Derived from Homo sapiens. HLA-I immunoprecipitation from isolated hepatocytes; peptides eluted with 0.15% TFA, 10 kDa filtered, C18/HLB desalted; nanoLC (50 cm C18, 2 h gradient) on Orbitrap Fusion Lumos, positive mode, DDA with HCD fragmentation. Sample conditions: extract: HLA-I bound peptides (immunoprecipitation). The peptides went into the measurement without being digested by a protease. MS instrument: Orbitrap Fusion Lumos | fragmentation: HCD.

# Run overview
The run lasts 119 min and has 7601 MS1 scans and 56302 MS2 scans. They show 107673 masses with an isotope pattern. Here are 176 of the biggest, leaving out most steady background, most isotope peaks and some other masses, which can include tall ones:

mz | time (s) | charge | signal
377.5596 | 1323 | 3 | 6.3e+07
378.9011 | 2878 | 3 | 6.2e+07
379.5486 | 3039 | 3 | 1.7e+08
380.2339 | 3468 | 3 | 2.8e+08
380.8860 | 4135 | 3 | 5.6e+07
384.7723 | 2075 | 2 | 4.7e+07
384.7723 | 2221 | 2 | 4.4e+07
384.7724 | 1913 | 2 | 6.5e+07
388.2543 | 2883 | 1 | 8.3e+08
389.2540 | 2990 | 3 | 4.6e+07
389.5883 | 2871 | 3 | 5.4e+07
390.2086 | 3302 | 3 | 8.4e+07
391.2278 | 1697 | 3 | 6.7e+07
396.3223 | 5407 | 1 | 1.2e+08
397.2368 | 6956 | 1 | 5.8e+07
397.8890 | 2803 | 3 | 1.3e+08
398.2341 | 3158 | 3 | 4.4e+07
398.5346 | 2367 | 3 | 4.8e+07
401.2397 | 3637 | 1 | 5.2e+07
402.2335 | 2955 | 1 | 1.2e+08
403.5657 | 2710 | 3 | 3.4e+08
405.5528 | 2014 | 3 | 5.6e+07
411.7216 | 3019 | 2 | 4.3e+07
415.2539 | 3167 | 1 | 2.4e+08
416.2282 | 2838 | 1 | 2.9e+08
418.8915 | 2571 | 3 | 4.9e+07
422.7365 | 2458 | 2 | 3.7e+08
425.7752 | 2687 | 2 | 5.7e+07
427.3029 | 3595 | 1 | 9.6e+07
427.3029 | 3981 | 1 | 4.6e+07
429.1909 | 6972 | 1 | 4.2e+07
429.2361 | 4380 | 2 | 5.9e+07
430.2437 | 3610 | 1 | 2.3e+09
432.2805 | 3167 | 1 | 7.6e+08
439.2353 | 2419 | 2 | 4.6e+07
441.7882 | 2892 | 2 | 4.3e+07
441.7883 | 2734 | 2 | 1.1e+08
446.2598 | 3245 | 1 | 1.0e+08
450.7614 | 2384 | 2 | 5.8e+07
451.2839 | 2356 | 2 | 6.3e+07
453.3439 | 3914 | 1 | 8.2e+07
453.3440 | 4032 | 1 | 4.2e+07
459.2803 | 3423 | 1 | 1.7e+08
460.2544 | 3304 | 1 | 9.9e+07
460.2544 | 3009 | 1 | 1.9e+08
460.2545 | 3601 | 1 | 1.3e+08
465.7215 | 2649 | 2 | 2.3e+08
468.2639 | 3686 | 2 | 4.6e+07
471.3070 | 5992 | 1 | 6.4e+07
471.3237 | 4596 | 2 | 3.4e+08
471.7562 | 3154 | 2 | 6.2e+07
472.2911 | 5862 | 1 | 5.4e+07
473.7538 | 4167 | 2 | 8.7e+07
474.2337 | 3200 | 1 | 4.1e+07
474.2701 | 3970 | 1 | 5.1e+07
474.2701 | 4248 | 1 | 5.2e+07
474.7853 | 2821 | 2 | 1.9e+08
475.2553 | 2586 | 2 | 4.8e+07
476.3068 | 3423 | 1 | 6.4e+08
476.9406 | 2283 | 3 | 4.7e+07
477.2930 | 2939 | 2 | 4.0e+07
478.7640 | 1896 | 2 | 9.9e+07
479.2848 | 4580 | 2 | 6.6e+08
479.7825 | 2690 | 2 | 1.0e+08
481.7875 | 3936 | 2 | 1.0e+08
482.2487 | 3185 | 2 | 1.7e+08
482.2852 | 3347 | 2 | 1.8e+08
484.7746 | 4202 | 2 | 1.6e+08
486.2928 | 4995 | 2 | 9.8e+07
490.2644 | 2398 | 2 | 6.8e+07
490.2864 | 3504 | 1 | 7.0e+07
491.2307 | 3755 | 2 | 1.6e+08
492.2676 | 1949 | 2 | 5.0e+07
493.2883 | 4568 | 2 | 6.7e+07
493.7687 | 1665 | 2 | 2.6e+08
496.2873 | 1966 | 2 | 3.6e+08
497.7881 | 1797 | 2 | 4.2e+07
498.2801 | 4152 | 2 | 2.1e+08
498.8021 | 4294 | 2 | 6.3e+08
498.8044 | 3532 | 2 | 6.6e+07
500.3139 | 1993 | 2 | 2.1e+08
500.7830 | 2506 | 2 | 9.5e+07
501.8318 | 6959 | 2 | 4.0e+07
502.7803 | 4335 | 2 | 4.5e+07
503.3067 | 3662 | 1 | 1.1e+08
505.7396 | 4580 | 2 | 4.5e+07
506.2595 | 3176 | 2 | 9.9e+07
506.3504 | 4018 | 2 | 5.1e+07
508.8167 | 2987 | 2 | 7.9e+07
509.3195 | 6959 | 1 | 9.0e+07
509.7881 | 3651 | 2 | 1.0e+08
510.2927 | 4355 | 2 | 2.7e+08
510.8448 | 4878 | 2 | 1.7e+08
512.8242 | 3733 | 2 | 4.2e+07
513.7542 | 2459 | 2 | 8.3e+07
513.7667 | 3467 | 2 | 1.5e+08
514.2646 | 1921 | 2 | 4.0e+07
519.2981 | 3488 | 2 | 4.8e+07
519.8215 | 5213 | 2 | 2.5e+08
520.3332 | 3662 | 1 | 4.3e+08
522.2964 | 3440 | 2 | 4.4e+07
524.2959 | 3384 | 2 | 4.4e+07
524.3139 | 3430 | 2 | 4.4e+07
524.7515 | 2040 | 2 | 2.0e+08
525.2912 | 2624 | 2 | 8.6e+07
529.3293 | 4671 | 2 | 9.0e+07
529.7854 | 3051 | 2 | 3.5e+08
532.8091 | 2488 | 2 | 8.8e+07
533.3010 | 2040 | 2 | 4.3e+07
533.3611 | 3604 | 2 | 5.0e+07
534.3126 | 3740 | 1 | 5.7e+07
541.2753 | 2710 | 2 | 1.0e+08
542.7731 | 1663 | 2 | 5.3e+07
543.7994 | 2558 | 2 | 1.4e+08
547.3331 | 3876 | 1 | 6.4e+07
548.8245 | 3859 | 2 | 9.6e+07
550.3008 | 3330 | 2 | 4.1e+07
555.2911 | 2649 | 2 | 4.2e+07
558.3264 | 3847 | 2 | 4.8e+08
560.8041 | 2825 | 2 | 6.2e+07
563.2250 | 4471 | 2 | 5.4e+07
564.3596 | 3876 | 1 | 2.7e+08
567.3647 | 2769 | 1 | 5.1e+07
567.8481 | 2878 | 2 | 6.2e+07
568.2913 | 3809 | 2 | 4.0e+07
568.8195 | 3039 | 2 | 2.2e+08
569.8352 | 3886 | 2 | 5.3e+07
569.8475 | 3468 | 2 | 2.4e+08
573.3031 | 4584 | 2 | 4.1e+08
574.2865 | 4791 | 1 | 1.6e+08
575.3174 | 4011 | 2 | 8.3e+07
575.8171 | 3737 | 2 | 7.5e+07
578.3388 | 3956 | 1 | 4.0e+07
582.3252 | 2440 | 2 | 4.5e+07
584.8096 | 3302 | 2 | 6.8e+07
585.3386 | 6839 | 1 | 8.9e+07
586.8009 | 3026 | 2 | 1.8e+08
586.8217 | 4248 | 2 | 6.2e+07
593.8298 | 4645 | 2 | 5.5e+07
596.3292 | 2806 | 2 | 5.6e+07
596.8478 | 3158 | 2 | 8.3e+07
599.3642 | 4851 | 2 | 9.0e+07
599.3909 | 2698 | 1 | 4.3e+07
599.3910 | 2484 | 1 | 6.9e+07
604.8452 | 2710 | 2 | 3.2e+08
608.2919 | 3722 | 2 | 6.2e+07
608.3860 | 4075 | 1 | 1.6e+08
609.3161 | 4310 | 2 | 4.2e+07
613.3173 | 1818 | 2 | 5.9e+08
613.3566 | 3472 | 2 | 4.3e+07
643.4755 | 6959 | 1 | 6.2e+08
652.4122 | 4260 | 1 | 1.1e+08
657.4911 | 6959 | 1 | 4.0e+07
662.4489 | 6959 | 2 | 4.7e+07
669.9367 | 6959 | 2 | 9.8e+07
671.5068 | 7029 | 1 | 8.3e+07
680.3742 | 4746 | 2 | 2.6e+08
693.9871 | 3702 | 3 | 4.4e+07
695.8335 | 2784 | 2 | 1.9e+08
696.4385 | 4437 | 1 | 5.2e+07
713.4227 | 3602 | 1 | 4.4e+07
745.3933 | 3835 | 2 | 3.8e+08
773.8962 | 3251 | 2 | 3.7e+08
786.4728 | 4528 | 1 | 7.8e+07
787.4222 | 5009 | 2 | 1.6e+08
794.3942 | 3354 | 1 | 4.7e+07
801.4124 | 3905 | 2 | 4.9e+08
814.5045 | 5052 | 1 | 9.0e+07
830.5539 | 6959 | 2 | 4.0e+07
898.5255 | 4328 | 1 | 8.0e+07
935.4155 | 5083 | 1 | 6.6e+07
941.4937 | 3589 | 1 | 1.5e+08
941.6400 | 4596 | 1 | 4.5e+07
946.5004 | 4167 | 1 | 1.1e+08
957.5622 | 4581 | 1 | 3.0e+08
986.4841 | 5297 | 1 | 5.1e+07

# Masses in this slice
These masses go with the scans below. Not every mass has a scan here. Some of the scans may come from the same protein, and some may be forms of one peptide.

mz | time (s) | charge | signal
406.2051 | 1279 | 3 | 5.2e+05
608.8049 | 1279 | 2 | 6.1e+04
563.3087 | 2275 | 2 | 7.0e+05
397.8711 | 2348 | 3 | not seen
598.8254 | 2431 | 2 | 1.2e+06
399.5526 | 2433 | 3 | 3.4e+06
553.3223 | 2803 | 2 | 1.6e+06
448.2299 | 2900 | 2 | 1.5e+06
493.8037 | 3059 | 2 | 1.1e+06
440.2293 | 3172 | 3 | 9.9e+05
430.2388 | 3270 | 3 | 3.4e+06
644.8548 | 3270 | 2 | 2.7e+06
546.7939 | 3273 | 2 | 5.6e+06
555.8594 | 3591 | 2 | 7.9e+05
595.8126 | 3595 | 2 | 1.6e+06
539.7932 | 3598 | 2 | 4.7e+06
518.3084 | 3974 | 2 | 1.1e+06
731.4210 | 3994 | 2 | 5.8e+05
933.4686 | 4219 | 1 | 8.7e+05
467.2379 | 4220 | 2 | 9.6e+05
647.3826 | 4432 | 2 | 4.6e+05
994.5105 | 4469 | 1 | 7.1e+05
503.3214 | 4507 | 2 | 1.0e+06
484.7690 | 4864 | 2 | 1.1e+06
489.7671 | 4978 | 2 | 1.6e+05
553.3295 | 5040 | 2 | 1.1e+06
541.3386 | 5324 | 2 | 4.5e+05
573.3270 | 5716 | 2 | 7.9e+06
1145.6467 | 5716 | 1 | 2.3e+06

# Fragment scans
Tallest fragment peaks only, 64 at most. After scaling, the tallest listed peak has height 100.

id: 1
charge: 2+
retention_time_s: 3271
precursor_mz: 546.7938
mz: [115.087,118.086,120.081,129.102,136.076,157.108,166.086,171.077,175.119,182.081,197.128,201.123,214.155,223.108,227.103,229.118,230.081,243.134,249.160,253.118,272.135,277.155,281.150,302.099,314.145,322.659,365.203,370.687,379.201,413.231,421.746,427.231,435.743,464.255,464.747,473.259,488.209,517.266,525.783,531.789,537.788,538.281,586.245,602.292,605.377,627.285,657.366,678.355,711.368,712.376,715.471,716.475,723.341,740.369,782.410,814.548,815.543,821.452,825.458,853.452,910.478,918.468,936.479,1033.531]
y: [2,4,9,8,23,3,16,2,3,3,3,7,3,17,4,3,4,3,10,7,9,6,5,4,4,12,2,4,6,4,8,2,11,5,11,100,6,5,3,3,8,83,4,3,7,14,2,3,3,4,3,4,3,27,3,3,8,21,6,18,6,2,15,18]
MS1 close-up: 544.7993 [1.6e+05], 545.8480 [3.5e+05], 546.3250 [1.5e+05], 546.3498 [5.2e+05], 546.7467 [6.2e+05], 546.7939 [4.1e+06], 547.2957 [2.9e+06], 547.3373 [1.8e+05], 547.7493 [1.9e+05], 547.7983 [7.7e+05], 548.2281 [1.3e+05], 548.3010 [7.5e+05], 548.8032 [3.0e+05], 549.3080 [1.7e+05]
Proposed sequence: RDSERLIGF
Confidence: almost certain
Explained peaks: 538.281 is p-NH3²⁺; 740.369 is b6-NH3; 821.452 is y7; 853.452 is b7-NH3; 223.108 is y2; 166.086 is y1; 936.479 is y8; 627.285 is b5-NH3; 322.659 is b5²⁺; 435.743 is b7²⁺; 272.135 is b2; 120.081 is imm F; 537.788 is p-H2O²⁺; 605.377 is y5; 910.478 is b8-NH3; 488.209 is b4; 379.201 is b6²⁺; 464.255 is b8²⁺; 314.145 is b5-NH3²⁺; 370.687 is b6-NH3²⁺; 427.231 is b7-NH3²⁺; 918.468 is y8-H2O

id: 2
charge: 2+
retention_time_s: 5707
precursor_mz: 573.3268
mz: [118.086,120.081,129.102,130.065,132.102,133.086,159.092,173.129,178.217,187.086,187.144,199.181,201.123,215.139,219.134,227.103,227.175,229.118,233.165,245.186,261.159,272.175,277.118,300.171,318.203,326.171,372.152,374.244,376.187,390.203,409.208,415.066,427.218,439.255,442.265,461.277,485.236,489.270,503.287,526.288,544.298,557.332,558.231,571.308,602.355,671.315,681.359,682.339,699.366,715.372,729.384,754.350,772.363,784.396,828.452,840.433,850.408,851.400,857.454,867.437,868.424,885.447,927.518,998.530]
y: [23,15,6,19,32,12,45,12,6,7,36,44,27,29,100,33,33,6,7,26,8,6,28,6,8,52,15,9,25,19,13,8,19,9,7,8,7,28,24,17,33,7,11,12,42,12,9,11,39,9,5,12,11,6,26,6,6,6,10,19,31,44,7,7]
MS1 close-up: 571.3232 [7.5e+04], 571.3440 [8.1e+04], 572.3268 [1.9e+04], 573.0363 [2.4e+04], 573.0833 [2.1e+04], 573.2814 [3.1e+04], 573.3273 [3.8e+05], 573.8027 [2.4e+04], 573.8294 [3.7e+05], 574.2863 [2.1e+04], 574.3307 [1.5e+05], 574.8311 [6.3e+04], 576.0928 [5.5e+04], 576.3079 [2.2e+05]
Proposed sequence: ILFEVPEVTV
Confidence: almost certain
Explained peaks: 219.134 is y2; 326.171 is int(EVP); 199.181 is a2; 602.355 is b5; 227.175 is b2; 544.298 is y5; 489.270 is int(LFEV); 201.123 is y2-H2O; 828.452 is b7; 376.187 is int(FEV); 503.287 is b4; 118.086 is y1; 427.218 is int(PEVT); 390.203 is int(LFE); 526.288 is y5-H2O; 120.081 is imm F; 374.244 is b3; 318.203 is y3; 927.518 is b8

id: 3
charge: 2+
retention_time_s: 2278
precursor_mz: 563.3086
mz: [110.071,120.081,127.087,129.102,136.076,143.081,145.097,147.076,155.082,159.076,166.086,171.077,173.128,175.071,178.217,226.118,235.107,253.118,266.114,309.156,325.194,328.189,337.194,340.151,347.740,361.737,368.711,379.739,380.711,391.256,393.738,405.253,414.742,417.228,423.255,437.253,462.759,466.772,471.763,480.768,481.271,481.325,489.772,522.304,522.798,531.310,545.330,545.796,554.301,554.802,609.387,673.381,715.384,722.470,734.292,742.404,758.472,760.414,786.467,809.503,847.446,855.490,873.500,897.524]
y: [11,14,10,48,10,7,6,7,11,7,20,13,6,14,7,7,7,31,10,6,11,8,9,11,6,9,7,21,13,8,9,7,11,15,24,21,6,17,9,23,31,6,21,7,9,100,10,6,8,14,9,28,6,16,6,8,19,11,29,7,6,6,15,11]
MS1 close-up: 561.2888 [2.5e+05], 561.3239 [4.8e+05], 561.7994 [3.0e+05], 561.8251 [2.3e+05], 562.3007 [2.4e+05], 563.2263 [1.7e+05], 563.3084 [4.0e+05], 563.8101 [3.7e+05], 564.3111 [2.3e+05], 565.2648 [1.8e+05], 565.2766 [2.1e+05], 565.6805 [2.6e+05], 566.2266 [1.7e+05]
Proposed sequence: RLM[+15.9949]KQISSF
Confidence: almost certain
Explained peaks: 531.310 is p-CH4SO²⁺; 253.118 is y2; 786.467 is b6; 673.381 is b5; 480.768 is b8²⁺; 437.253 is b7²⁺; 166.086 is y1; 758.472 is a6; 722.470 is b6-CH4SO; 873.500 is b7; 417.228 is b3; 120.081 is imm F; 340.151 is y3; 471.763 is b8-H2O²⁺; 393.738 is b6²⁺; 609.387 is b5-CH4SO; 337.194 is b5²⁺; 328.189 is b5-H2O²⁺; 554.301 is p-H2O²⁺; 809.503 is b7-CH4SO; 235.107 is y2-H2O; 855.490 is b7-H2O; 481.325 is b4-CH4SO

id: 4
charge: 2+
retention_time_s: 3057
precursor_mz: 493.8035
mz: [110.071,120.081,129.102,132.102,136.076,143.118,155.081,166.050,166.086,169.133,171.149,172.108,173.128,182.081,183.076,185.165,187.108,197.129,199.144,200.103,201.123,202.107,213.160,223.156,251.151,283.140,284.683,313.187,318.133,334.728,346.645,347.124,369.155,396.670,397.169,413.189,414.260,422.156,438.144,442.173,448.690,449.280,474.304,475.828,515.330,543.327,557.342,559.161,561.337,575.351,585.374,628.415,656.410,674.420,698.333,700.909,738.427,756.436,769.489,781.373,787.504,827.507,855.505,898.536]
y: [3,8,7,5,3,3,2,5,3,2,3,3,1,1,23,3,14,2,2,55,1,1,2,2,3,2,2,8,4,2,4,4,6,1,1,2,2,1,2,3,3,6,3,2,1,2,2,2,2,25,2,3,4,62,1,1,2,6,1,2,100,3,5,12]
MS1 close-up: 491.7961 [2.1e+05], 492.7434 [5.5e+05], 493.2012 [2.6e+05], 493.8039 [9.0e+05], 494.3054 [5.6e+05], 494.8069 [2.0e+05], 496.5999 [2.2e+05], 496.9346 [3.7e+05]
Proposed sequence: AQIVTRSVL
Confidence: almost certain
Explained peaks: 787.504 is y7; 674.420 is y6; 200.103 is b2; 575.351 is y5; 183.076 is b2-NH3; 187.108 is int(SV); 898.536 is y8-NH3; 313.187 is b3; 756.436 is b7; 449.280 is y8-H2O²⁺; 132.102 is y1; 855.505 is b8; 656.410 is y6-H2O; 474.304 is y4; 827.507 is a8; 172.108 is a2; 557.342 is y5-H2O; 738.427 is b7-H2O; 213.160 is y2-H2O; 769.489 is y7-H2O; 173.128 is int(VT-CO); 201.123 is int(VT)

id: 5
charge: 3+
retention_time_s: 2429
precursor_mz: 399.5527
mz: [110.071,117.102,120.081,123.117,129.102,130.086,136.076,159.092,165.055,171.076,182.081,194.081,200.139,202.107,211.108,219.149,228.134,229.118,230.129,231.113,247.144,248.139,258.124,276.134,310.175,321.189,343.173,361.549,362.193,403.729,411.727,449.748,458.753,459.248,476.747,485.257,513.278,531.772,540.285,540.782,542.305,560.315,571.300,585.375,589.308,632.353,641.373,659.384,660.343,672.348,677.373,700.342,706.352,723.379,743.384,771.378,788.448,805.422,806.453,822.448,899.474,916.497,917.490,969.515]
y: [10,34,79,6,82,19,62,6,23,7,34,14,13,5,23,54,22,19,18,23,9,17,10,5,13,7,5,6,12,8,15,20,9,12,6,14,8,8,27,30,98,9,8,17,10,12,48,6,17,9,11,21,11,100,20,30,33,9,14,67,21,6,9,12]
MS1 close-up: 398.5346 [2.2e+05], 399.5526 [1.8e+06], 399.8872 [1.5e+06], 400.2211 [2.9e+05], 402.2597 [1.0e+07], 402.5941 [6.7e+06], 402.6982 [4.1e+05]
Proposed sequence: VQFVGREAKY
Confidence: almost certain
Explained peaks: 723.379 is y6; 120.081 is imm F; 822.448 is y7; 136.076 is imm Y; 219.149 is int(FV-CO); 182.081 is y1; 540.782 is y9-NH3²⁺; 540.285 is y9-H2O²⁺; 211.108 is b2-NH3; 228.134 is b2; 248.139 is int(QF-CO); 411.727 is y7²⁺; 485.257 is y8²⁺; 310.175 is y2; 200.139 is a2; 969.515 is y8; 362.193 is y6²⁺; 706.352 is y6-NH3; 247.144 is int(FV); 805.422 is y7-NH3; 513.278 is b5-H2O; 476.747 is y8-NH3²⁺; 343.173 is int(GRE); 276.134 is int(QF)

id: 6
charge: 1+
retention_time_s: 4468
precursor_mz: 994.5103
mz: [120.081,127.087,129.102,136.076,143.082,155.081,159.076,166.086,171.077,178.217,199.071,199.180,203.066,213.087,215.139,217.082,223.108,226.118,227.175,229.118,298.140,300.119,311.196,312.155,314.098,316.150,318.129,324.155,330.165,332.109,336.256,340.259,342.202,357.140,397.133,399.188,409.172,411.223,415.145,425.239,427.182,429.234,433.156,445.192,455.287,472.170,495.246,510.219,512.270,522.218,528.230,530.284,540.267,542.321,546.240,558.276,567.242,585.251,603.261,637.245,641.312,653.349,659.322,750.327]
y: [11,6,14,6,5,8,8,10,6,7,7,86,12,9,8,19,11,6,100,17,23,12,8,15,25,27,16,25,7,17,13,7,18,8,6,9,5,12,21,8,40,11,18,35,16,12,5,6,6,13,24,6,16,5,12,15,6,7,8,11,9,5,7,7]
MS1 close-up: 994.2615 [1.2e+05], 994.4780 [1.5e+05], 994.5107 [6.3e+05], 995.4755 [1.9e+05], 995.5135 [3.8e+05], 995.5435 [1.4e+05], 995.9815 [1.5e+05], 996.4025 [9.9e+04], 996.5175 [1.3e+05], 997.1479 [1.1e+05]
Proposed sequence: LIIDSETGF
Confidence: more likely than not
Other contenders: DSLLLETGF - less likely
Explained peaks (top candidate): 227.175 is b2; 199.180 is a2; 445.192 is int(IDSE); 316.150 is int(IDS); 324.155 is y3; 314.098 is int(DSE-H2O); 298.140 is int(IDS-H2O); 433.156 is int(DSET); 342.202 is int(IID); 332.109 is int(DSE); 455.287 is b4; 318.129 is int(SET); 522.218 is y5-H2O; 300.119 is int(SET-H2O); 637.245 is y6-H2O; 223.108 is y2; 429.234 is int(IIDS); 120.081 is imm F; 166.086 is y1; 750.327 is y7-H2O; 340.259 is b3; 653.349 is b6-H2O; 542.321 is b5

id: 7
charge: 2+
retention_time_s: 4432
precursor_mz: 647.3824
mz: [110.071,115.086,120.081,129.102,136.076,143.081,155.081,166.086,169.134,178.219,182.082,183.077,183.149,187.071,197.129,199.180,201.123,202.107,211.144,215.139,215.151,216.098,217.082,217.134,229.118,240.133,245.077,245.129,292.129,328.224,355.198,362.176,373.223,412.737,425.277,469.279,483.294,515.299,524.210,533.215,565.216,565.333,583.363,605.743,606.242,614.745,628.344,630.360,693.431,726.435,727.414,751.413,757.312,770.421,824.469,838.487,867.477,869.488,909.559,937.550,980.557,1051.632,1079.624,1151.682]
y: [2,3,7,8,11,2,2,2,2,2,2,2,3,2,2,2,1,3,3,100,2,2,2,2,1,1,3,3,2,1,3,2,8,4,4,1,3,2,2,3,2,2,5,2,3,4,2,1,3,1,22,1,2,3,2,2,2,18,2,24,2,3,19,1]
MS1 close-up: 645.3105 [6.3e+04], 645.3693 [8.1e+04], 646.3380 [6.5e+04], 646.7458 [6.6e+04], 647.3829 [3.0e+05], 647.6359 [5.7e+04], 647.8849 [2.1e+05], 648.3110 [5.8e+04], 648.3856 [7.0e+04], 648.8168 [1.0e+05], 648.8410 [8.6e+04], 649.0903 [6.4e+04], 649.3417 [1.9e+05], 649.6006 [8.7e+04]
Proposed sequence: AAPFKPSAVPLPV
Confidence: almost certain
Explained peaks: 215.139 is y2; 1079.624 is b11; 869.488 is b9; 373.223 is int(PFK); 120.081 is imm F; 425.277 is y4; 770.421 is b8; 183.149 is int(PL-CO); 1051.632 is a11; 115.086 is a2; 355.198 is int(PSAV); 245.129 is int(PF); 211.144 is int(PL); 628.344 is int(PFKPSA); 515.299 is b5; 197.129 is y2-H2O; 143.081 is b2; 565.333 is int(PSAVPL); 217.134 is int(PF-CO); 328.224 is y3; 1151.682 is y11; 240.133 is b3

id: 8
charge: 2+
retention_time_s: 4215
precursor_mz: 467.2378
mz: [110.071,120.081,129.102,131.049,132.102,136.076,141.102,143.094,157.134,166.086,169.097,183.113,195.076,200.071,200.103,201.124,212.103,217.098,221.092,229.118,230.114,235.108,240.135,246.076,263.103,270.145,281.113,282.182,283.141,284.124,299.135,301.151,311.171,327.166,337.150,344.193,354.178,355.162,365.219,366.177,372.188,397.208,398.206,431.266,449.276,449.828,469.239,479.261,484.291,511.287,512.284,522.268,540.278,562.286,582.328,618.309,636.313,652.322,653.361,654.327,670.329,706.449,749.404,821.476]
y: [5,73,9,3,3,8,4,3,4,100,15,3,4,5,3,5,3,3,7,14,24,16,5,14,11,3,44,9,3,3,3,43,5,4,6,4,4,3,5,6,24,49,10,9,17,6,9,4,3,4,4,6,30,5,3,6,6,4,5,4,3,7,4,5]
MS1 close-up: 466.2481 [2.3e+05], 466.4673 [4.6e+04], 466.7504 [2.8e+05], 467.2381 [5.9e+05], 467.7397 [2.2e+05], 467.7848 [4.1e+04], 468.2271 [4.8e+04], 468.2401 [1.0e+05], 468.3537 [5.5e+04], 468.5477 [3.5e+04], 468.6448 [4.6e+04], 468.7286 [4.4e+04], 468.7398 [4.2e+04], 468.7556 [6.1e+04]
Proposed sequence: TQAAPALDF
Confidence: almost certain
Explained peaks: 166.086 is y1; 120.081 is imm F; 397.208 is int(PALD); 281.113 is y2; 301.151 is b3; 540.278 is b6; 372.188 is b4; 230.114 is b2; 169.097 is int(AP); 229.118 is int(LD); 263.103 is y2-H2O; 282.182 is int(PAL); 469.239 is b5; 522.268 is b6-H2O; 240.135 is int(AAP); 311.171 is int(AAPA); 201.124 is int(LD-CO); 653.361 is b7; 562.286 is y5; 344.193 is a4; 512.284 is a6; 141.102 is int(AP-CO); 354.178 is b4-H2O; 283.141 is b3-H2O; 355.162 is b4-NH3; 284.124 is b3-NH3; 200.103 is int(QA); 212.103 is b2-H2O

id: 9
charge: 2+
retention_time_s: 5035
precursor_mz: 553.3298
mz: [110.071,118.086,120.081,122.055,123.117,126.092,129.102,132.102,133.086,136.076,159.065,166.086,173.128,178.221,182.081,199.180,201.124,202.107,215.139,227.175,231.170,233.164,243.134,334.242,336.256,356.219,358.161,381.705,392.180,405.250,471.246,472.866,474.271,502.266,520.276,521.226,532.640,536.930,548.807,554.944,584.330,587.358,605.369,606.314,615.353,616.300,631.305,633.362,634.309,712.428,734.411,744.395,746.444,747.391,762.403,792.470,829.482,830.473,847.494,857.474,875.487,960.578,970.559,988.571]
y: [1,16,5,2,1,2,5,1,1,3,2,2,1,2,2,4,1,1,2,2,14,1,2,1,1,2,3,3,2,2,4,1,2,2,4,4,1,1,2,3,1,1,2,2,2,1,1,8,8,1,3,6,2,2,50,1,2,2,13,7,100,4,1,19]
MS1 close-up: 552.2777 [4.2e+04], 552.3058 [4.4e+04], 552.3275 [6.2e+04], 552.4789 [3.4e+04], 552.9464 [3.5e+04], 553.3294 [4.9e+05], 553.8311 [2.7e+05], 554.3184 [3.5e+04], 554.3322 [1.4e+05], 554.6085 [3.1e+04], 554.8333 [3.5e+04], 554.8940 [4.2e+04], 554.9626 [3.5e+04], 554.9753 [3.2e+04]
Proposed sequence: KLYDLELIV
Confidence: almost certain
Explained peaks: 875.487 is b7; 762.403 is b6; 988.571 is b8; 118.086 is y1; 231.170 is y2; 847.494 is a7; 633.362 is b5; 857.474 is b7-H2O; 744.395 is b6-H2O; 960.578 is a8; 471.246 is int(DLEL); 199.180 is int(LI-CO); 520.276 is b4; 521.226 is int(YDLE); 136.076 is imm Y; 381.705 is b6²⁺; 358.161 is int(DLE); 734.411 is a6; 227.175 is int(LI); 502.266 is b4-H2O; 243.134 is int(LE); 615.353 is b5-H2O; 215.139 is int(LE-CO); 605.369 is a5; 405.250 is b3; 392.180 is int(LYD); 356.219 is int(LEL); 970.559 is b8-H2O

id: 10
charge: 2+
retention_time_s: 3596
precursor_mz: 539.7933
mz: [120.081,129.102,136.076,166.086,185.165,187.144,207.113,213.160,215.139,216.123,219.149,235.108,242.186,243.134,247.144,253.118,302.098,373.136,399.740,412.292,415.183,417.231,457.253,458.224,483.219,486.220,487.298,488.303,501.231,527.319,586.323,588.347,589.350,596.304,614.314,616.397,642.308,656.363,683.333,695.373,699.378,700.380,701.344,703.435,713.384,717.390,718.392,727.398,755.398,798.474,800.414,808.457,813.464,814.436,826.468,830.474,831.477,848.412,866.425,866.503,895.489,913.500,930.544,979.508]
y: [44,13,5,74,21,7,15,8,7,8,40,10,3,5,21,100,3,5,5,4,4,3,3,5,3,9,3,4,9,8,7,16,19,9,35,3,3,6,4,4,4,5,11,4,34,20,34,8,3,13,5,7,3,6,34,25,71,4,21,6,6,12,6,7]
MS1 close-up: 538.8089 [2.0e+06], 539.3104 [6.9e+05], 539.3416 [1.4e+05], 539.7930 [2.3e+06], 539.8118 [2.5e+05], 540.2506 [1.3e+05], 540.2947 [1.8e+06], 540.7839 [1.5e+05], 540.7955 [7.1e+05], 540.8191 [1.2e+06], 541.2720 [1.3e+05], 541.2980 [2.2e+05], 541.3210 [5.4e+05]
Proposed sequence: VLKADEGISF
Confidence: almost certain
Explained peaks: 253.118 is y2; 166.086 is y1; 120.081 is imm F; 826.468 is b8; 713.384 is b7; 185.165 is a2; 866.425 is y8; 798.474 is a8; 913.500 is b9; 235.108 is y2-H2O; 213.160 is b2; 527.319 is b5; 808.457 is b8-H2O; 979.508 is y9; 656.363 is b6; 895.489 is b9-H2O; 373.136 is int(ADEG); 415.183 is int(DEGI); 695.373 is b7-H2O; 848.412 is y8-H2O; 412.292 is b4; 457.253 is b9²⁺; 302.098 is int(DEG); 242.186 is int(LK)
Likely also present: FVIETARQL (2+), giving 247.144 is b2; 487.298 is y4; 588.347 is y5; 717.390 is y6; 830.474 is y7

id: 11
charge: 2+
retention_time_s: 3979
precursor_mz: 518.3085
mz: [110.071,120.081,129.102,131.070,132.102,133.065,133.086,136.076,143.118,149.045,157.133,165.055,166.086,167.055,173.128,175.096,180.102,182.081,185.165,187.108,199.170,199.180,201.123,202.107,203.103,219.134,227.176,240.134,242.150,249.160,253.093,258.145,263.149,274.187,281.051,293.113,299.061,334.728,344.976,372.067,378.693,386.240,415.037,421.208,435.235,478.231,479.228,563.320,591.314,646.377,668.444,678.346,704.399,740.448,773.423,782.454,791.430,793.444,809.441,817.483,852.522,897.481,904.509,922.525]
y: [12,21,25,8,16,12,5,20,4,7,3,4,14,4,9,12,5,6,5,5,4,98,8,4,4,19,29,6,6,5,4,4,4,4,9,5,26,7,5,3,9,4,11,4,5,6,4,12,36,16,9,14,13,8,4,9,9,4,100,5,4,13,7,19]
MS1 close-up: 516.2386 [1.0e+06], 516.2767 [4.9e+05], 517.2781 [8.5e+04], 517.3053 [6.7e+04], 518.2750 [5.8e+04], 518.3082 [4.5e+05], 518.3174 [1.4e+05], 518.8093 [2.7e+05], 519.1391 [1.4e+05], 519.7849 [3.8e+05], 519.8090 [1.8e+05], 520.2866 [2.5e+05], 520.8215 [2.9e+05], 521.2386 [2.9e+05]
Proposed sequence: LLYEKGISL
Confidence: highly likely
Explained peaks: 809.441 is y7; 199.180 is a2; 227.176 is b2; 136.076 is imm Y; 922.525 is y8; 219.134 is y2; 646.377 is y6; 132.102 is y1; 704.399 is b6; 791.430 is y7-H2O; 201.123 is y2-H2O; 904.509 is b8; 478.231 is int(YEKG); 240.134 is int(EK-H2O); 293.113 is int(YE); 817.483 is b7; 258.145 is int(EK); 421.208 is int(YEK); 386.240 is int(KGIS)

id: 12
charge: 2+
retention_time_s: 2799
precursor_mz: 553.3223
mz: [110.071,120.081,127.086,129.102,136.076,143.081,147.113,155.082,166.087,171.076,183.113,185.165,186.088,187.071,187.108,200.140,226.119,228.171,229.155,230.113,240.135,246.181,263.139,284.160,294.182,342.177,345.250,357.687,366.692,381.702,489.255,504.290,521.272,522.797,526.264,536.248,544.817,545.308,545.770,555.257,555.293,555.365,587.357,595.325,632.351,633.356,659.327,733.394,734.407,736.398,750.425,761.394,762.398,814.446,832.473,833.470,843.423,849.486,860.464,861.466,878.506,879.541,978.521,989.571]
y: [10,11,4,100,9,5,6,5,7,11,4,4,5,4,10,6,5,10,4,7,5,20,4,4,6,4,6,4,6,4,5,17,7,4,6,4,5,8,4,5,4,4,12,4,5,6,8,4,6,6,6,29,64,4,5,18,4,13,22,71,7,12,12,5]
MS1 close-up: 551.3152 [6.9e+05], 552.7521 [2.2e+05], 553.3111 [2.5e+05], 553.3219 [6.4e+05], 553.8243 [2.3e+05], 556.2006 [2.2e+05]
Proposed sequence: unassigned

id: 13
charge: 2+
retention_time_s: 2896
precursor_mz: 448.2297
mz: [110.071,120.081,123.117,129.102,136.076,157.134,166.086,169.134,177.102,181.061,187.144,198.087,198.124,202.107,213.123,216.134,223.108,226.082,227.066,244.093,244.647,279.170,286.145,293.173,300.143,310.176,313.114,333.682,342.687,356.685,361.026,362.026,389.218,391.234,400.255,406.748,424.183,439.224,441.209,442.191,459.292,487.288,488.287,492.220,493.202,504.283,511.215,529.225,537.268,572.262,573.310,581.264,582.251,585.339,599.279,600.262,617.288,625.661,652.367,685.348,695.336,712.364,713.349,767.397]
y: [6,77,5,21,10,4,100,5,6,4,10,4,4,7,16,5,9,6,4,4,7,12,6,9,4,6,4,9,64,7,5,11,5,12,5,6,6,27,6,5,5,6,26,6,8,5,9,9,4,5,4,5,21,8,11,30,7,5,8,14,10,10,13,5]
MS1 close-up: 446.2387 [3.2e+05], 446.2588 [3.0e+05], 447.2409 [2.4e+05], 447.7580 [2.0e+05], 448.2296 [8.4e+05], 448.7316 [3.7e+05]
Proposed sequence: QDSKSALF
Confidence: almost certain
Explained peaks: 166.086 is y1; 120.081 is imm F; 600.262 is b6-NH3; 439.224 is p-H2O²⁺; 713.349 is b7-NH3; 279.170 is y2; 599.279 is b6-H2O; 712.364 is b7-H2O; 529.225 is b5-NH3; 652.367 is y6; 617.288 is b6; 356.685 is b7-H2O²⁺; 441.209 is b4-H2O; 226.082 is b2-H2O; 442.191 is b4-NH3; 767.397 is y7; 216.134 is int(SK); 400.255 is int(KSAL); 244.093 is b2; 313.114 is b3-H2O; 198.124 is int(SK-H2O); 300.143 is b6-H2O²⁺; 227.066 is b2-NH3

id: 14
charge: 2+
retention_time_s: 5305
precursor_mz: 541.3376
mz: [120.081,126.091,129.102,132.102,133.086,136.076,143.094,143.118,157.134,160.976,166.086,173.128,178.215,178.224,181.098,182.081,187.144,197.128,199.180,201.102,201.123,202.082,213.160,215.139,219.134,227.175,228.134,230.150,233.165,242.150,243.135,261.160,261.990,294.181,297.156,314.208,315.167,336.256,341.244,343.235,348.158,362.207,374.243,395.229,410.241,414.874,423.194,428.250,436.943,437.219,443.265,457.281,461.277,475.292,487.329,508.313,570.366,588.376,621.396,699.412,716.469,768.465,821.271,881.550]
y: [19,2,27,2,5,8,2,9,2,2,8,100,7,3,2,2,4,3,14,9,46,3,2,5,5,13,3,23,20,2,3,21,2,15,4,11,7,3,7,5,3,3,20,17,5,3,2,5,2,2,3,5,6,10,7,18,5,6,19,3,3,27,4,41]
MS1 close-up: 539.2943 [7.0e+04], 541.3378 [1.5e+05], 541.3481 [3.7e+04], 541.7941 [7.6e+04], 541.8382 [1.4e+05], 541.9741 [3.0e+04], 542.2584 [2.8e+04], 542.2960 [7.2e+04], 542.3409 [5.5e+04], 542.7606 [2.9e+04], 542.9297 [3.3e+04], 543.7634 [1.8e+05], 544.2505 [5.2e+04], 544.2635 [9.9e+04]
Proposed sequence: TVIFIITKF
Confidence: almost certain
Explained peaks: 173.128 is a2; 201.123 is b2; 881.550 is y7; 768.465 is y6; 230.150 is int(TK); 261.160 is int(IF); 233.165 is int(IF-CO); 374.243 is int(IFI); 621.396 is y5; 120.081 is imm F; 508.313 is y4; 395.229 is y3; 294.181 is y2; 199.180 is int(II-CO); 227.175 is int(II); 314.208 is b3; 475.292 is int(FIIT); 166.086 is y1; 487.329 is int(IFII); 461.277 is b4; 343.235 is int(ITK); 215.139 is int(IT); 187.144 is int(IT-CO); 197.128 is int(IT-H2O); 443.265 is b4-H2O; 213.160 is int(VI)

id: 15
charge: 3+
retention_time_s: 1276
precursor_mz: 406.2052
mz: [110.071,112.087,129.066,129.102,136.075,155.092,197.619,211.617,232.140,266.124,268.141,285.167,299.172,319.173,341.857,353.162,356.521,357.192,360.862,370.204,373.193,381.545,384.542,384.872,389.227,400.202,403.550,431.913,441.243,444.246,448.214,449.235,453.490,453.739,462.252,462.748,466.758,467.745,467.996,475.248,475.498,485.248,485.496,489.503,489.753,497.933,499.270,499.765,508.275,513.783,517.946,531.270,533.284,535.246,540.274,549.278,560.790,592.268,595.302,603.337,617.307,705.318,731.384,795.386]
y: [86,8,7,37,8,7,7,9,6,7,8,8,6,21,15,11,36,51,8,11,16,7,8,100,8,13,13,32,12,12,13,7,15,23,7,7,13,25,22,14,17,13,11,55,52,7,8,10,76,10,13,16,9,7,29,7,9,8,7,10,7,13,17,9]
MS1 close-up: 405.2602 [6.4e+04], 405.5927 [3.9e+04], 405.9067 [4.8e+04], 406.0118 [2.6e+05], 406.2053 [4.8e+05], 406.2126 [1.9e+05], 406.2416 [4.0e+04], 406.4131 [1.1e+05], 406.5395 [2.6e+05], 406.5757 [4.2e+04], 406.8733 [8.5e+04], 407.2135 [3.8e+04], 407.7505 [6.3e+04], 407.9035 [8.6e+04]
Proposed sequence: HQRPTFRQM[+15.9949]
Confidence: highly likely
Explained peaks: 384.872 is p-CH4SO³⁺; 110.071 is imm H; 508.275 is y8-CH4SO²⁺; 540.274 is y8²⁺; 453.739 is b7-NH3²⁺; 731.384 is y6-CH4SO; 531.270 is y8-H2O²⁺; 400.202 is p-H2O³⁺; 795.386 is y6; 211.617 is b3²⁺; 533.284 is y4-CH4SO; 112.087 is imm R-NH3; 462.252 is b7²⁺; 266.124 is b2

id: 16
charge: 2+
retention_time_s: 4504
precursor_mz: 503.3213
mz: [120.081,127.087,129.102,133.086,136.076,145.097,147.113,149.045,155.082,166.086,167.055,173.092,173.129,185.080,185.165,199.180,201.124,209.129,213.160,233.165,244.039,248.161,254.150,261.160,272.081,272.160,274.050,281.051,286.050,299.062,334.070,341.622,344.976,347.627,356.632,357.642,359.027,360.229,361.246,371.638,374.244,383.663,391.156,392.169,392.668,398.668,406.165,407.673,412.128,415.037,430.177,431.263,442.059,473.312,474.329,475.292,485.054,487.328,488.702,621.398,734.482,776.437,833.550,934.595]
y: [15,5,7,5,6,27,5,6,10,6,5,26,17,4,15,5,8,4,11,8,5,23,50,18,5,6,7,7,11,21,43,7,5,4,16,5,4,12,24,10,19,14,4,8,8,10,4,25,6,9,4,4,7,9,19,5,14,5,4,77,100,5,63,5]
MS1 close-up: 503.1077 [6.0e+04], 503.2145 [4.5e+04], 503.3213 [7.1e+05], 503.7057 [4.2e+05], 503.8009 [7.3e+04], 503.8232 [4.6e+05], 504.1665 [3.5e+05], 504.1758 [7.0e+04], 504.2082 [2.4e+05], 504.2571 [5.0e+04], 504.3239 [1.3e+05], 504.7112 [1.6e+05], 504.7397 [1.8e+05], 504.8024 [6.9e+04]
Proposed sequence: ATVLFIITK
Confidence: about even
Other contenders: ATVIFIITK - about even
Explained peaks (top candidate): 734.482 is y6; 621.398 is y5; 833.550 is y7; 254.150 is b3-H2O; 145.097 is a2; 173.092 is b2; 361.246 is y3; 248.161 is y2; 374.244 is int(LFI); 474.329 is y4; 261.160 is int(LF); 173.129 is int(TV-CO); 120.081 is imm F; 185.165 is int(VL-CO); 360.229 is int(VLF); 213.160 is int(VL); 155.082 is b2-H2O; 473.312 is int(VLFI); 233.165 is int(LF-CO); 201.124 is int(TV); 129.102 is y1-H2O; 272.160 is b3; 147.113 is y1; 934.595 is y8; 487.328 is int(LFII); 475.292 is int(FIIT)

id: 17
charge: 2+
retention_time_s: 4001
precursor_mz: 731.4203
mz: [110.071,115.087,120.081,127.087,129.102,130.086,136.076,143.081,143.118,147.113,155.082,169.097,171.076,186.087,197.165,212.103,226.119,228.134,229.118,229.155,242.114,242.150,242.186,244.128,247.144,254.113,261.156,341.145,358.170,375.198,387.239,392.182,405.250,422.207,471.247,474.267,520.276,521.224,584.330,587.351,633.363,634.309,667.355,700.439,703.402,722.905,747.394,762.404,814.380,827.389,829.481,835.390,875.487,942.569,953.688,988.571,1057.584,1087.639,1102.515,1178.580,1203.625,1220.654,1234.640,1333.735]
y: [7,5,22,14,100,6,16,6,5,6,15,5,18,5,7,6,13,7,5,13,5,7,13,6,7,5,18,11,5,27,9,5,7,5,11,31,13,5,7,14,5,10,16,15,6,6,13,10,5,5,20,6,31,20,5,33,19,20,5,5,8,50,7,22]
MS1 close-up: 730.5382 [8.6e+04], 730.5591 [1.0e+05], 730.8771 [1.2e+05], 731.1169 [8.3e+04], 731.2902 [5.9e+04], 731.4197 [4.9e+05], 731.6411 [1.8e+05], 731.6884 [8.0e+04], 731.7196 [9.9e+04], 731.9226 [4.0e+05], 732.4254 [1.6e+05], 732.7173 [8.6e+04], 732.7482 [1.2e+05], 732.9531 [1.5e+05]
Against scan 9, the neutral mass is about 356.18 Da heavier. Shared peaks include that scan's b3, b4, b5, b6, b7 and b8. Shifted by that mass: scan 9's y1 to 474.267 (y4 here), y2 to 587.351 (y5 here).
Proposed sequence: KLYDLELIVNNK
Confidence: almost certain
Explained peaks: 129.102 is y1-H2O; 1220.654 is y10; 988.571 is b8; 474.267 is y4; 875.487 is b7; 375.198 is y3; 1333.735 is y11; 1087.639 is b9; 829.481 is y7; 942.569 is y8; 1057.584 is y9; 261.156 is y2; 136.076 is imm Y; 700.439 is y6; 587.351 is y5; 520.276 is b4; 242.186 is b2; 471.247 is int(DLEL); 762.404 is b6; 387.239 is b3-H2O; 1203.625 is y10-NH3; 405.250 is b3; 244.128 is y2-NH3; 147.113 is y1; 722.905 is p-NH3²⁺; 130.086 is y1-NH3; 358.170 is y3-NH3; 392.182 is int(LYD); 521.224 is int(YDLE); 633.363 is b5; 229.118 is int(DL)

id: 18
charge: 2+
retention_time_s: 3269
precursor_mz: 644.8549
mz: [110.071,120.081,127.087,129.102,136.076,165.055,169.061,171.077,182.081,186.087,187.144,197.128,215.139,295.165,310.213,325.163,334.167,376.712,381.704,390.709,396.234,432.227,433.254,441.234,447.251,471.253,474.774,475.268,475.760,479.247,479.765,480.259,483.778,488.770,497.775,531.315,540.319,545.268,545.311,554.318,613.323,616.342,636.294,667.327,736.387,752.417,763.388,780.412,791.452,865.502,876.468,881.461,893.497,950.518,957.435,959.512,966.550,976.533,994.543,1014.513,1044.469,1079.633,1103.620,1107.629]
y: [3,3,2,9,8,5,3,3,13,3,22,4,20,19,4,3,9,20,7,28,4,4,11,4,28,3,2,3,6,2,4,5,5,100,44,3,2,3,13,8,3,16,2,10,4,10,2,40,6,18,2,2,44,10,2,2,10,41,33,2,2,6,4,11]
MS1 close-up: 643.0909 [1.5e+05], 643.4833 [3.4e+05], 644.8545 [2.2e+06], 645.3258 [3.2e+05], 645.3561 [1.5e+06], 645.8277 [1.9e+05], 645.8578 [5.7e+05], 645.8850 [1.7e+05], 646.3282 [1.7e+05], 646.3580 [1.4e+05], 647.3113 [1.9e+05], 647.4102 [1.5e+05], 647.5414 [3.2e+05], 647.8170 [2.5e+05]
Proposed sequence: GQHRSTIITLY
Confidence: almost certain
Explained peaks: 488.770 is b9-H2O²⁺; 893.497 is b8; 497.775 is b9²⁺; 976.533 is b9-H2O; 780.412 is b7; 994.543 is b9; 447.251 is b8²⁺; 390.709 is b7²⁺; 187.144 is int(TI-CO); 215.139 is int(TI); 295.165 is y2; 865.502 is a8; 616.342 is y10²⁺; 182.081 is y1; 545.311 is b10-H2O²⁺; 1107.629 is b10; 966.550 is a9; 667.327 is b6; 752.417 is a7; 334.167 is b6²⁺; 554.318 is b10²⁺; 136.076 is imm Y; 381.704 is b7-H2O²⁺; 1079.633 is a10; 1103.620 is y9; 197.128 is int(TI-H2O); 186.087 is b2; 325.163 is b6-H2O²⁺; 475.268 is y8-NH3²⁺; 169.061 is b2-NH3; 110.071 is imm H; 479.247 is b4; 763.388 is b7-NH3; 876.468 is b8-NH3; 474.774 is y8-H2O²⁺

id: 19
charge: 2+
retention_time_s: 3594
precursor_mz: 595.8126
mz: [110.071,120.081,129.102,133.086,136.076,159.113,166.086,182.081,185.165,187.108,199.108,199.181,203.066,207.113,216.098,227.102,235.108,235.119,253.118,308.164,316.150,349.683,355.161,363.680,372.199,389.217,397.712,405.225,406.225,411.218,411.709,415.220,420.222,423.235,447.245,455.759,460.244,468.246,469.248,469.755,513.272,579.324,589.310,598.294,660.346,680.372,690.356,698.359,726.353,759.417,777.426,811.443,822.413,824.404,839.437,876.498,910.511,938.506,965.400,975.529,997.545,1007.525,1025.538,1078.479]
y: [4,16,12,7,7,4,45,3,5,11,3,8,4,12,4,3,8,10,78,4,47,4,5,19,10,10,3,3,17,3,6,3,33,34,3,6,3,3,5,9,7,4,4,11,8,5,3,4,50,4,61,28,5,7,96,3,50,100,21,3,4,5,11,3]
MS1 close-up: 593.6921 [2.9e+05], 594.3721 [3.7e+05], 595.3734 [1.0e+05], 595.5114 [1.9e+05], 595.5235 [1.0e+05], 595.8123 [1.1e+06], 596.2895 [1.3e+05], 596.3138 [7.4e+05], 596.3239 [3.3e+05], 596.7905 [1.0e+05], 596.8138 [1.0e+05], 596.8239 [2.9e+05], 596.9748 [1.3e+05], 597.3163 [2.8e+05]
Proposed sequence: SQRPEQLVSF
Confidence: almost certain
Explained peaks: 938.506 is b8; 839.437 is b7; 253.118 is y2; 726.353 is b6; 910.511 is a8; 166.086 is y1; 420.222 is b7²⁺; 811.443 is a7; 363.680 is b6²⁺; 120.081 is imm F; 1025.538 is b9; 598.294 is b5; 187.108 is int(VS); 372.199 is b3; 469.755 is b8²⁺; 235.108 is y2-H2O; 513.272 is b9²⁺; 411.709 is b7-NH3²⁺; 1007.525 is b9-H2O; 355.161 is int(PEQ); 469.248 is b4; 822.413 is b7-NH3; 698.359 is a6; 159.113 is int(VS-CO); 997.545 is a9; 216.098 is b2; 468.246 is int(PEQL); 227.102 is int(PE); 199.108 is int(PE-CO); 975.529 is y8; 411.218 is b7-H2O²⁺

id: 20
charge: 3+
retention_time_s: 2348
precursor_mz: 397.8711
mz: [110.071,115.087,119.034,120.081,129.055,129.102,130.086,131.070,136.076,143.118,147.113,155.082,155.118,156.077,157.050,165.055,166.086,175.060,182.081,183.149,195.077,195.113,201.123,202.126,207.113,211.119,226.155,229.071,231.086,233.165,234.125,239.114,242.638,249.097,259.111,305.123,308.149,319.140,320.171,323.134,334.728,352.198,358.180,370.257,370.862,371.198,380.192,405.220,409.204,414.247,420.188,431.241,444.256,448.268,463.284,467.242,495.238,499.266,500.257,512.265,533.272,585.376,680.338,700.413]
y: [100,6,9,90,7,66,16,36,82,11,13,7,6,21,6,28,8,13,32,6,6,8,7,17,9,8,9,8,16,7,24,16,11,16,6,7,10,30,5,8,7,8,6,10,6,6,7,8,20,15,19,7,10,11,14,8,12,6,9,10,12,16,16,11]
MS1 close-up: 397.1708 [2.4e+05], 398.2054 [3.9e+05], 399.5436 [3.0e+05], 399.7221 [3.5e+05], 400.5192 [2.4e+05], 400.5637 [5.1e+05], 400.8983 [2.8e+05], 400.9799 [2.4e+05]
Proposed sequence: KM[+15.9949]VHFLTHY
Confidence: almost certain
Explained peaks: 110.071 is imm H; 120.081 is imm F; 136.076 is imm Y; 182.081 is y1; 319.140 is y2; 409.204 is y6²⁺; 420.188 is y3; 680.338 is y5; 239.114 is int(TH); 533.272 is y4; 495.238 is b4-NH3; 448.268 is b4-CH4SO; 512.265 is b4; 211.119 is int(TH-CO); 352.198 is int(LTH); 499.266 is int(HFLT); 358.180 is b3-NH3; 259.111 is b2-NH3

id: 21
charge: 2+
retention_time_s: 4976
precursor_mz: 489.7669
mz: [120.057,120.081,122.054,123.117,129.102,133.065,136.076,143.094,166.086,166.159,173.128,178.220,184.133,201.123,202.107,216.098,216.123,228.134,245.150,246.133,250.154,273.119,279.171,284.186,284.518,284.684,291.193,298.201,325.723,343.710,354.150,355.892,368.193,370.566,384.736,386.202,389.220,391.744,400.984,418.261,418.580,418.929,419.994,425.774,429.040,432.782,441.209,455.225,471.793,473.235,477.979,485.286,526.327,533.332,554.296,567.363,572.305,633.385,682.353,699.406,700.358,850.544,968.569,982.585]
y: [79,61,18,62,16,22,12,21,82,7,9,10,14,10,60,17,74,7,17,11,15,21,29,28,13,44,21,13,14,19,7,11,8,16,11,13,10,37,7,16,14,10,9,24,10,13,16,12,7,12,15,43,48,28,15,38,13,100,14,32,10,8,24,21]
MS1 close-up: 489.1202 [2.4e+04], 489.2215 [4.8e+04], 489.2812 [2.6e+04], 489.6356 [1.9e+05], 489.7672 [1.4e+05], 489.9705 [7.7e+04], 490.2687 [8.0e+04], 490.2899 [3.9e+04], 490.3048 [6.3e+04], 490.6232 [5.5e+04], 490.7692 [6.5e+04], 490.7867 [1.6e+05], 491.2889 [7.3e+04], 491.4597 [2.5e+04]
Proposed sequence: SQGLSVQLF
Confidence: almost certain
Explained peaks: 166.086 is y1; 120.081 is imm F; 279.171 is y2; 273.119 is b3; 216.098 is b2; 554.296 is b6-H2O; 682.353 is b7-H2O; 386.202 is b4; 572.305 is b6; 455.225 is b5-H2O; 473.235 is b5; 389.220 is y3-H2O; 700.358 is b7; 368.193 is b4-H2O

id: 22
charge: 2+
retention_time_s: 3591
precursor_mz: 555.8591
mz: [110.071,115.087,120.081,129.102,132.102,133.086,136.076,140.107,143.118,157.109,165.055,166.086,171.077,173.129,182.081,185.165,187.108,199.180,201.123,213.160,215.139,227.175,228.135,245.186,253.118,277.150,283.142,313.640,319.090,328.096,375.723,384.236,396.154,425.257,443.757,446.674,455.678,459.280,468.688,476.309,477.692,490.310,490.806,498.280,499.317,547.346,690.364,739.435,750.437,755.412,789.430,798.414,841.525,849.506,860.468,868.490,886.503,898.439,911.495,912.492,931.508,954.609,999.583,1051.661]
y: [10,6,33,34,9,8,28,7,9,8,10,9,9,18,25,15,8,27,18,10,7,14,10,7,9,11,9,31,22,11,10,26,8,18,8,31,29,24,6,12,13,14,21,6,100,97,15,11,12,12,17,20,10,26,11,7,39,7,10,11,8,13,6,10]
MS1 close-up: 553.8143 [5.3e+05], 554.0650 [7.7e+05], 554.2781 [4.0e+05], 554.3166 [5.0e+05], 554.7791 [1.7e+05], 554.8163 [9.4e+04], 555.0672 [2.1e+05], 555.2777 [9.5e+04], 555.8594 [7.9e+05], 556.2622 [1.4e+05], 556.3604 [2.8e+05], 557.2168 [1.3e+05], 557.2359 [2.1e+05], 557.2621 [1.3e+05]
Proposed sequence: RLNNIRVLL
Confidence: almost certain
Explained peaks: 547.346 is p-NH3²⁺; 849.506 is b7-NH3; 384.236 is b3; 425.257 is b7-NH3²⁺; 227.175 is y2-H2O; 490.310 is b8²⁺; 954.609 is y8; 750.437 is b6-NH3; 375.723 is b6-NH3²⁺; 841.525 is y7; 132.102 is y1; 245.186 is y2; 498.280 is b4

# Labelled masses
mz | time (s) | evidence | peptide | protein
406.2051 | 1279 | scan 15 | HQRPTFRQM[+15.9949] | FLNB
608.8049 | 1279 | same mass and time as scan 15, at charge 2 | HQRPTFRQM[+15.9949] | FLNB
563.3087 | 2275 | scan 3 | RLM[+15.9949]KQISSF | COPG1 (or a close relative)
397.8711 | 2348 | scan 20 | KM[+15.9949]VHFLTHY | CCDC47
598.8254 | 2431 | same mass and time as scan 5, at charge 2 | VQFVGREAKY | MTCH1
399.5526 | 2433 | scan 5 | VQFVGREAKY | MTCH1
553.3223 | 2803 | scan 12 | not assigned | -
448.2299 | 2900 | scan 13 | QDSKSALF | ANKFY1
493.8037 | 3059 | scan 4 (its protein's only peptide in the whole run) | AQIVTRSVL | TOX4 (rests on one peptide)
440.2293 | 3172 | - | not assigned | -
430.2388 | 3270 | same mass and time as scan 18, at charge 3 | GQHRSTIITLY | SLC43A3
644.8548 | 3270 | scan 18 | GQHRSTIITLY | SLC43A3
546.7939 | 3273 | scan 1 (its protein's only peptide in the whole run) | RDSERLIGF | CLCN4 (rests on one peptide)
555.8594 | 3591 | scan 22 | RLNNIRVLL | ANKFY1
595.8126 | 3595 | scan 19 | SQRPEQLVSF | SLC28A1
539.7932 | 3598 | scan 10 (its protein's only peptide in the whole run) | VLKADEGISF | PRDX1 (rests on one peptide)
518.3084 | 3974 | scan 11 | LLYEKGISL | SLC43A3
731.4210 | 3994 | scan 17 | KLYDLELIVNNK | BAAT
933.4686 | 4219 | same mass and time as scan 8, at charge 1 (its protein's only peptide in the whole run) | TQAAPALDF | QPRT (rests on one peptide)
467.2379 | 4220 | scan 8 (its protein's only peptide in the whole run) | TQAAPALDF | QPRT (rests on one peptide)
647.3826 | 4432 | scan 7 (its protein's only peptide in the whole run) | AAPFKPSAVPLPV | MRPS35 (rests on one peptide)
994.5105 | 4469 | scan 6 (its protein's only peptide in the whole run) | LIIDSETGF (uncertain) | NSMCE1, if the peptide is right (rests on one peptide)
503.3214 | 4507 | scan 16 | ATVLFIITK (I or L uncertain) | UGT2B11 (or a close relative)
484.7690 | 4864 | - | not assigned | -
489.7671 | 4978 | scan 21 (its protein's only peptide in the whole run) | SQGLSVQLF | PGM3 (rests on one peptide)
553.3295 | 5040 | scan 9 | KLYDLELIV | BAAT
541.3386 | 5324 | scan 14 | TVIFIITKF | UGT2B11 (or a close relative)
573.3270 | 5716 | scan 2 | ILFEVPEVTV | CRP
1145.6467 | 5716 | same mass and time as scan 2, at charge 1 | ILFEVPEVTV | CRP

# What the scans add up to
- Scans 9 and 17: 2 peptides of Bile acid-CoA:amino acid N-acyltransferase (BAAT, Q14032). These scans cover residues 106-117 of its 418 residues.
- Scans 11 and 18: 2 peptides of Equilibrative nucleobase transporter 1 (SLC43A3, Q8NBI5). These scans cover residues 152-162 and 178-186 of its 491 residues.
- Scans 13 and 22: 2 peptides of Rabankyrin-5 (ANKFY1, Q9P2R3). These scans cover residues 633-640 and 984-992 of its 1169 residues.
- Scans 14 and 16: 2 peptides of UDP-glucuronosyltransferase 2B11 (UGT2B11, O75310). These scans cover residues 502-511 of its 529 residues. Each could also come from a close relative.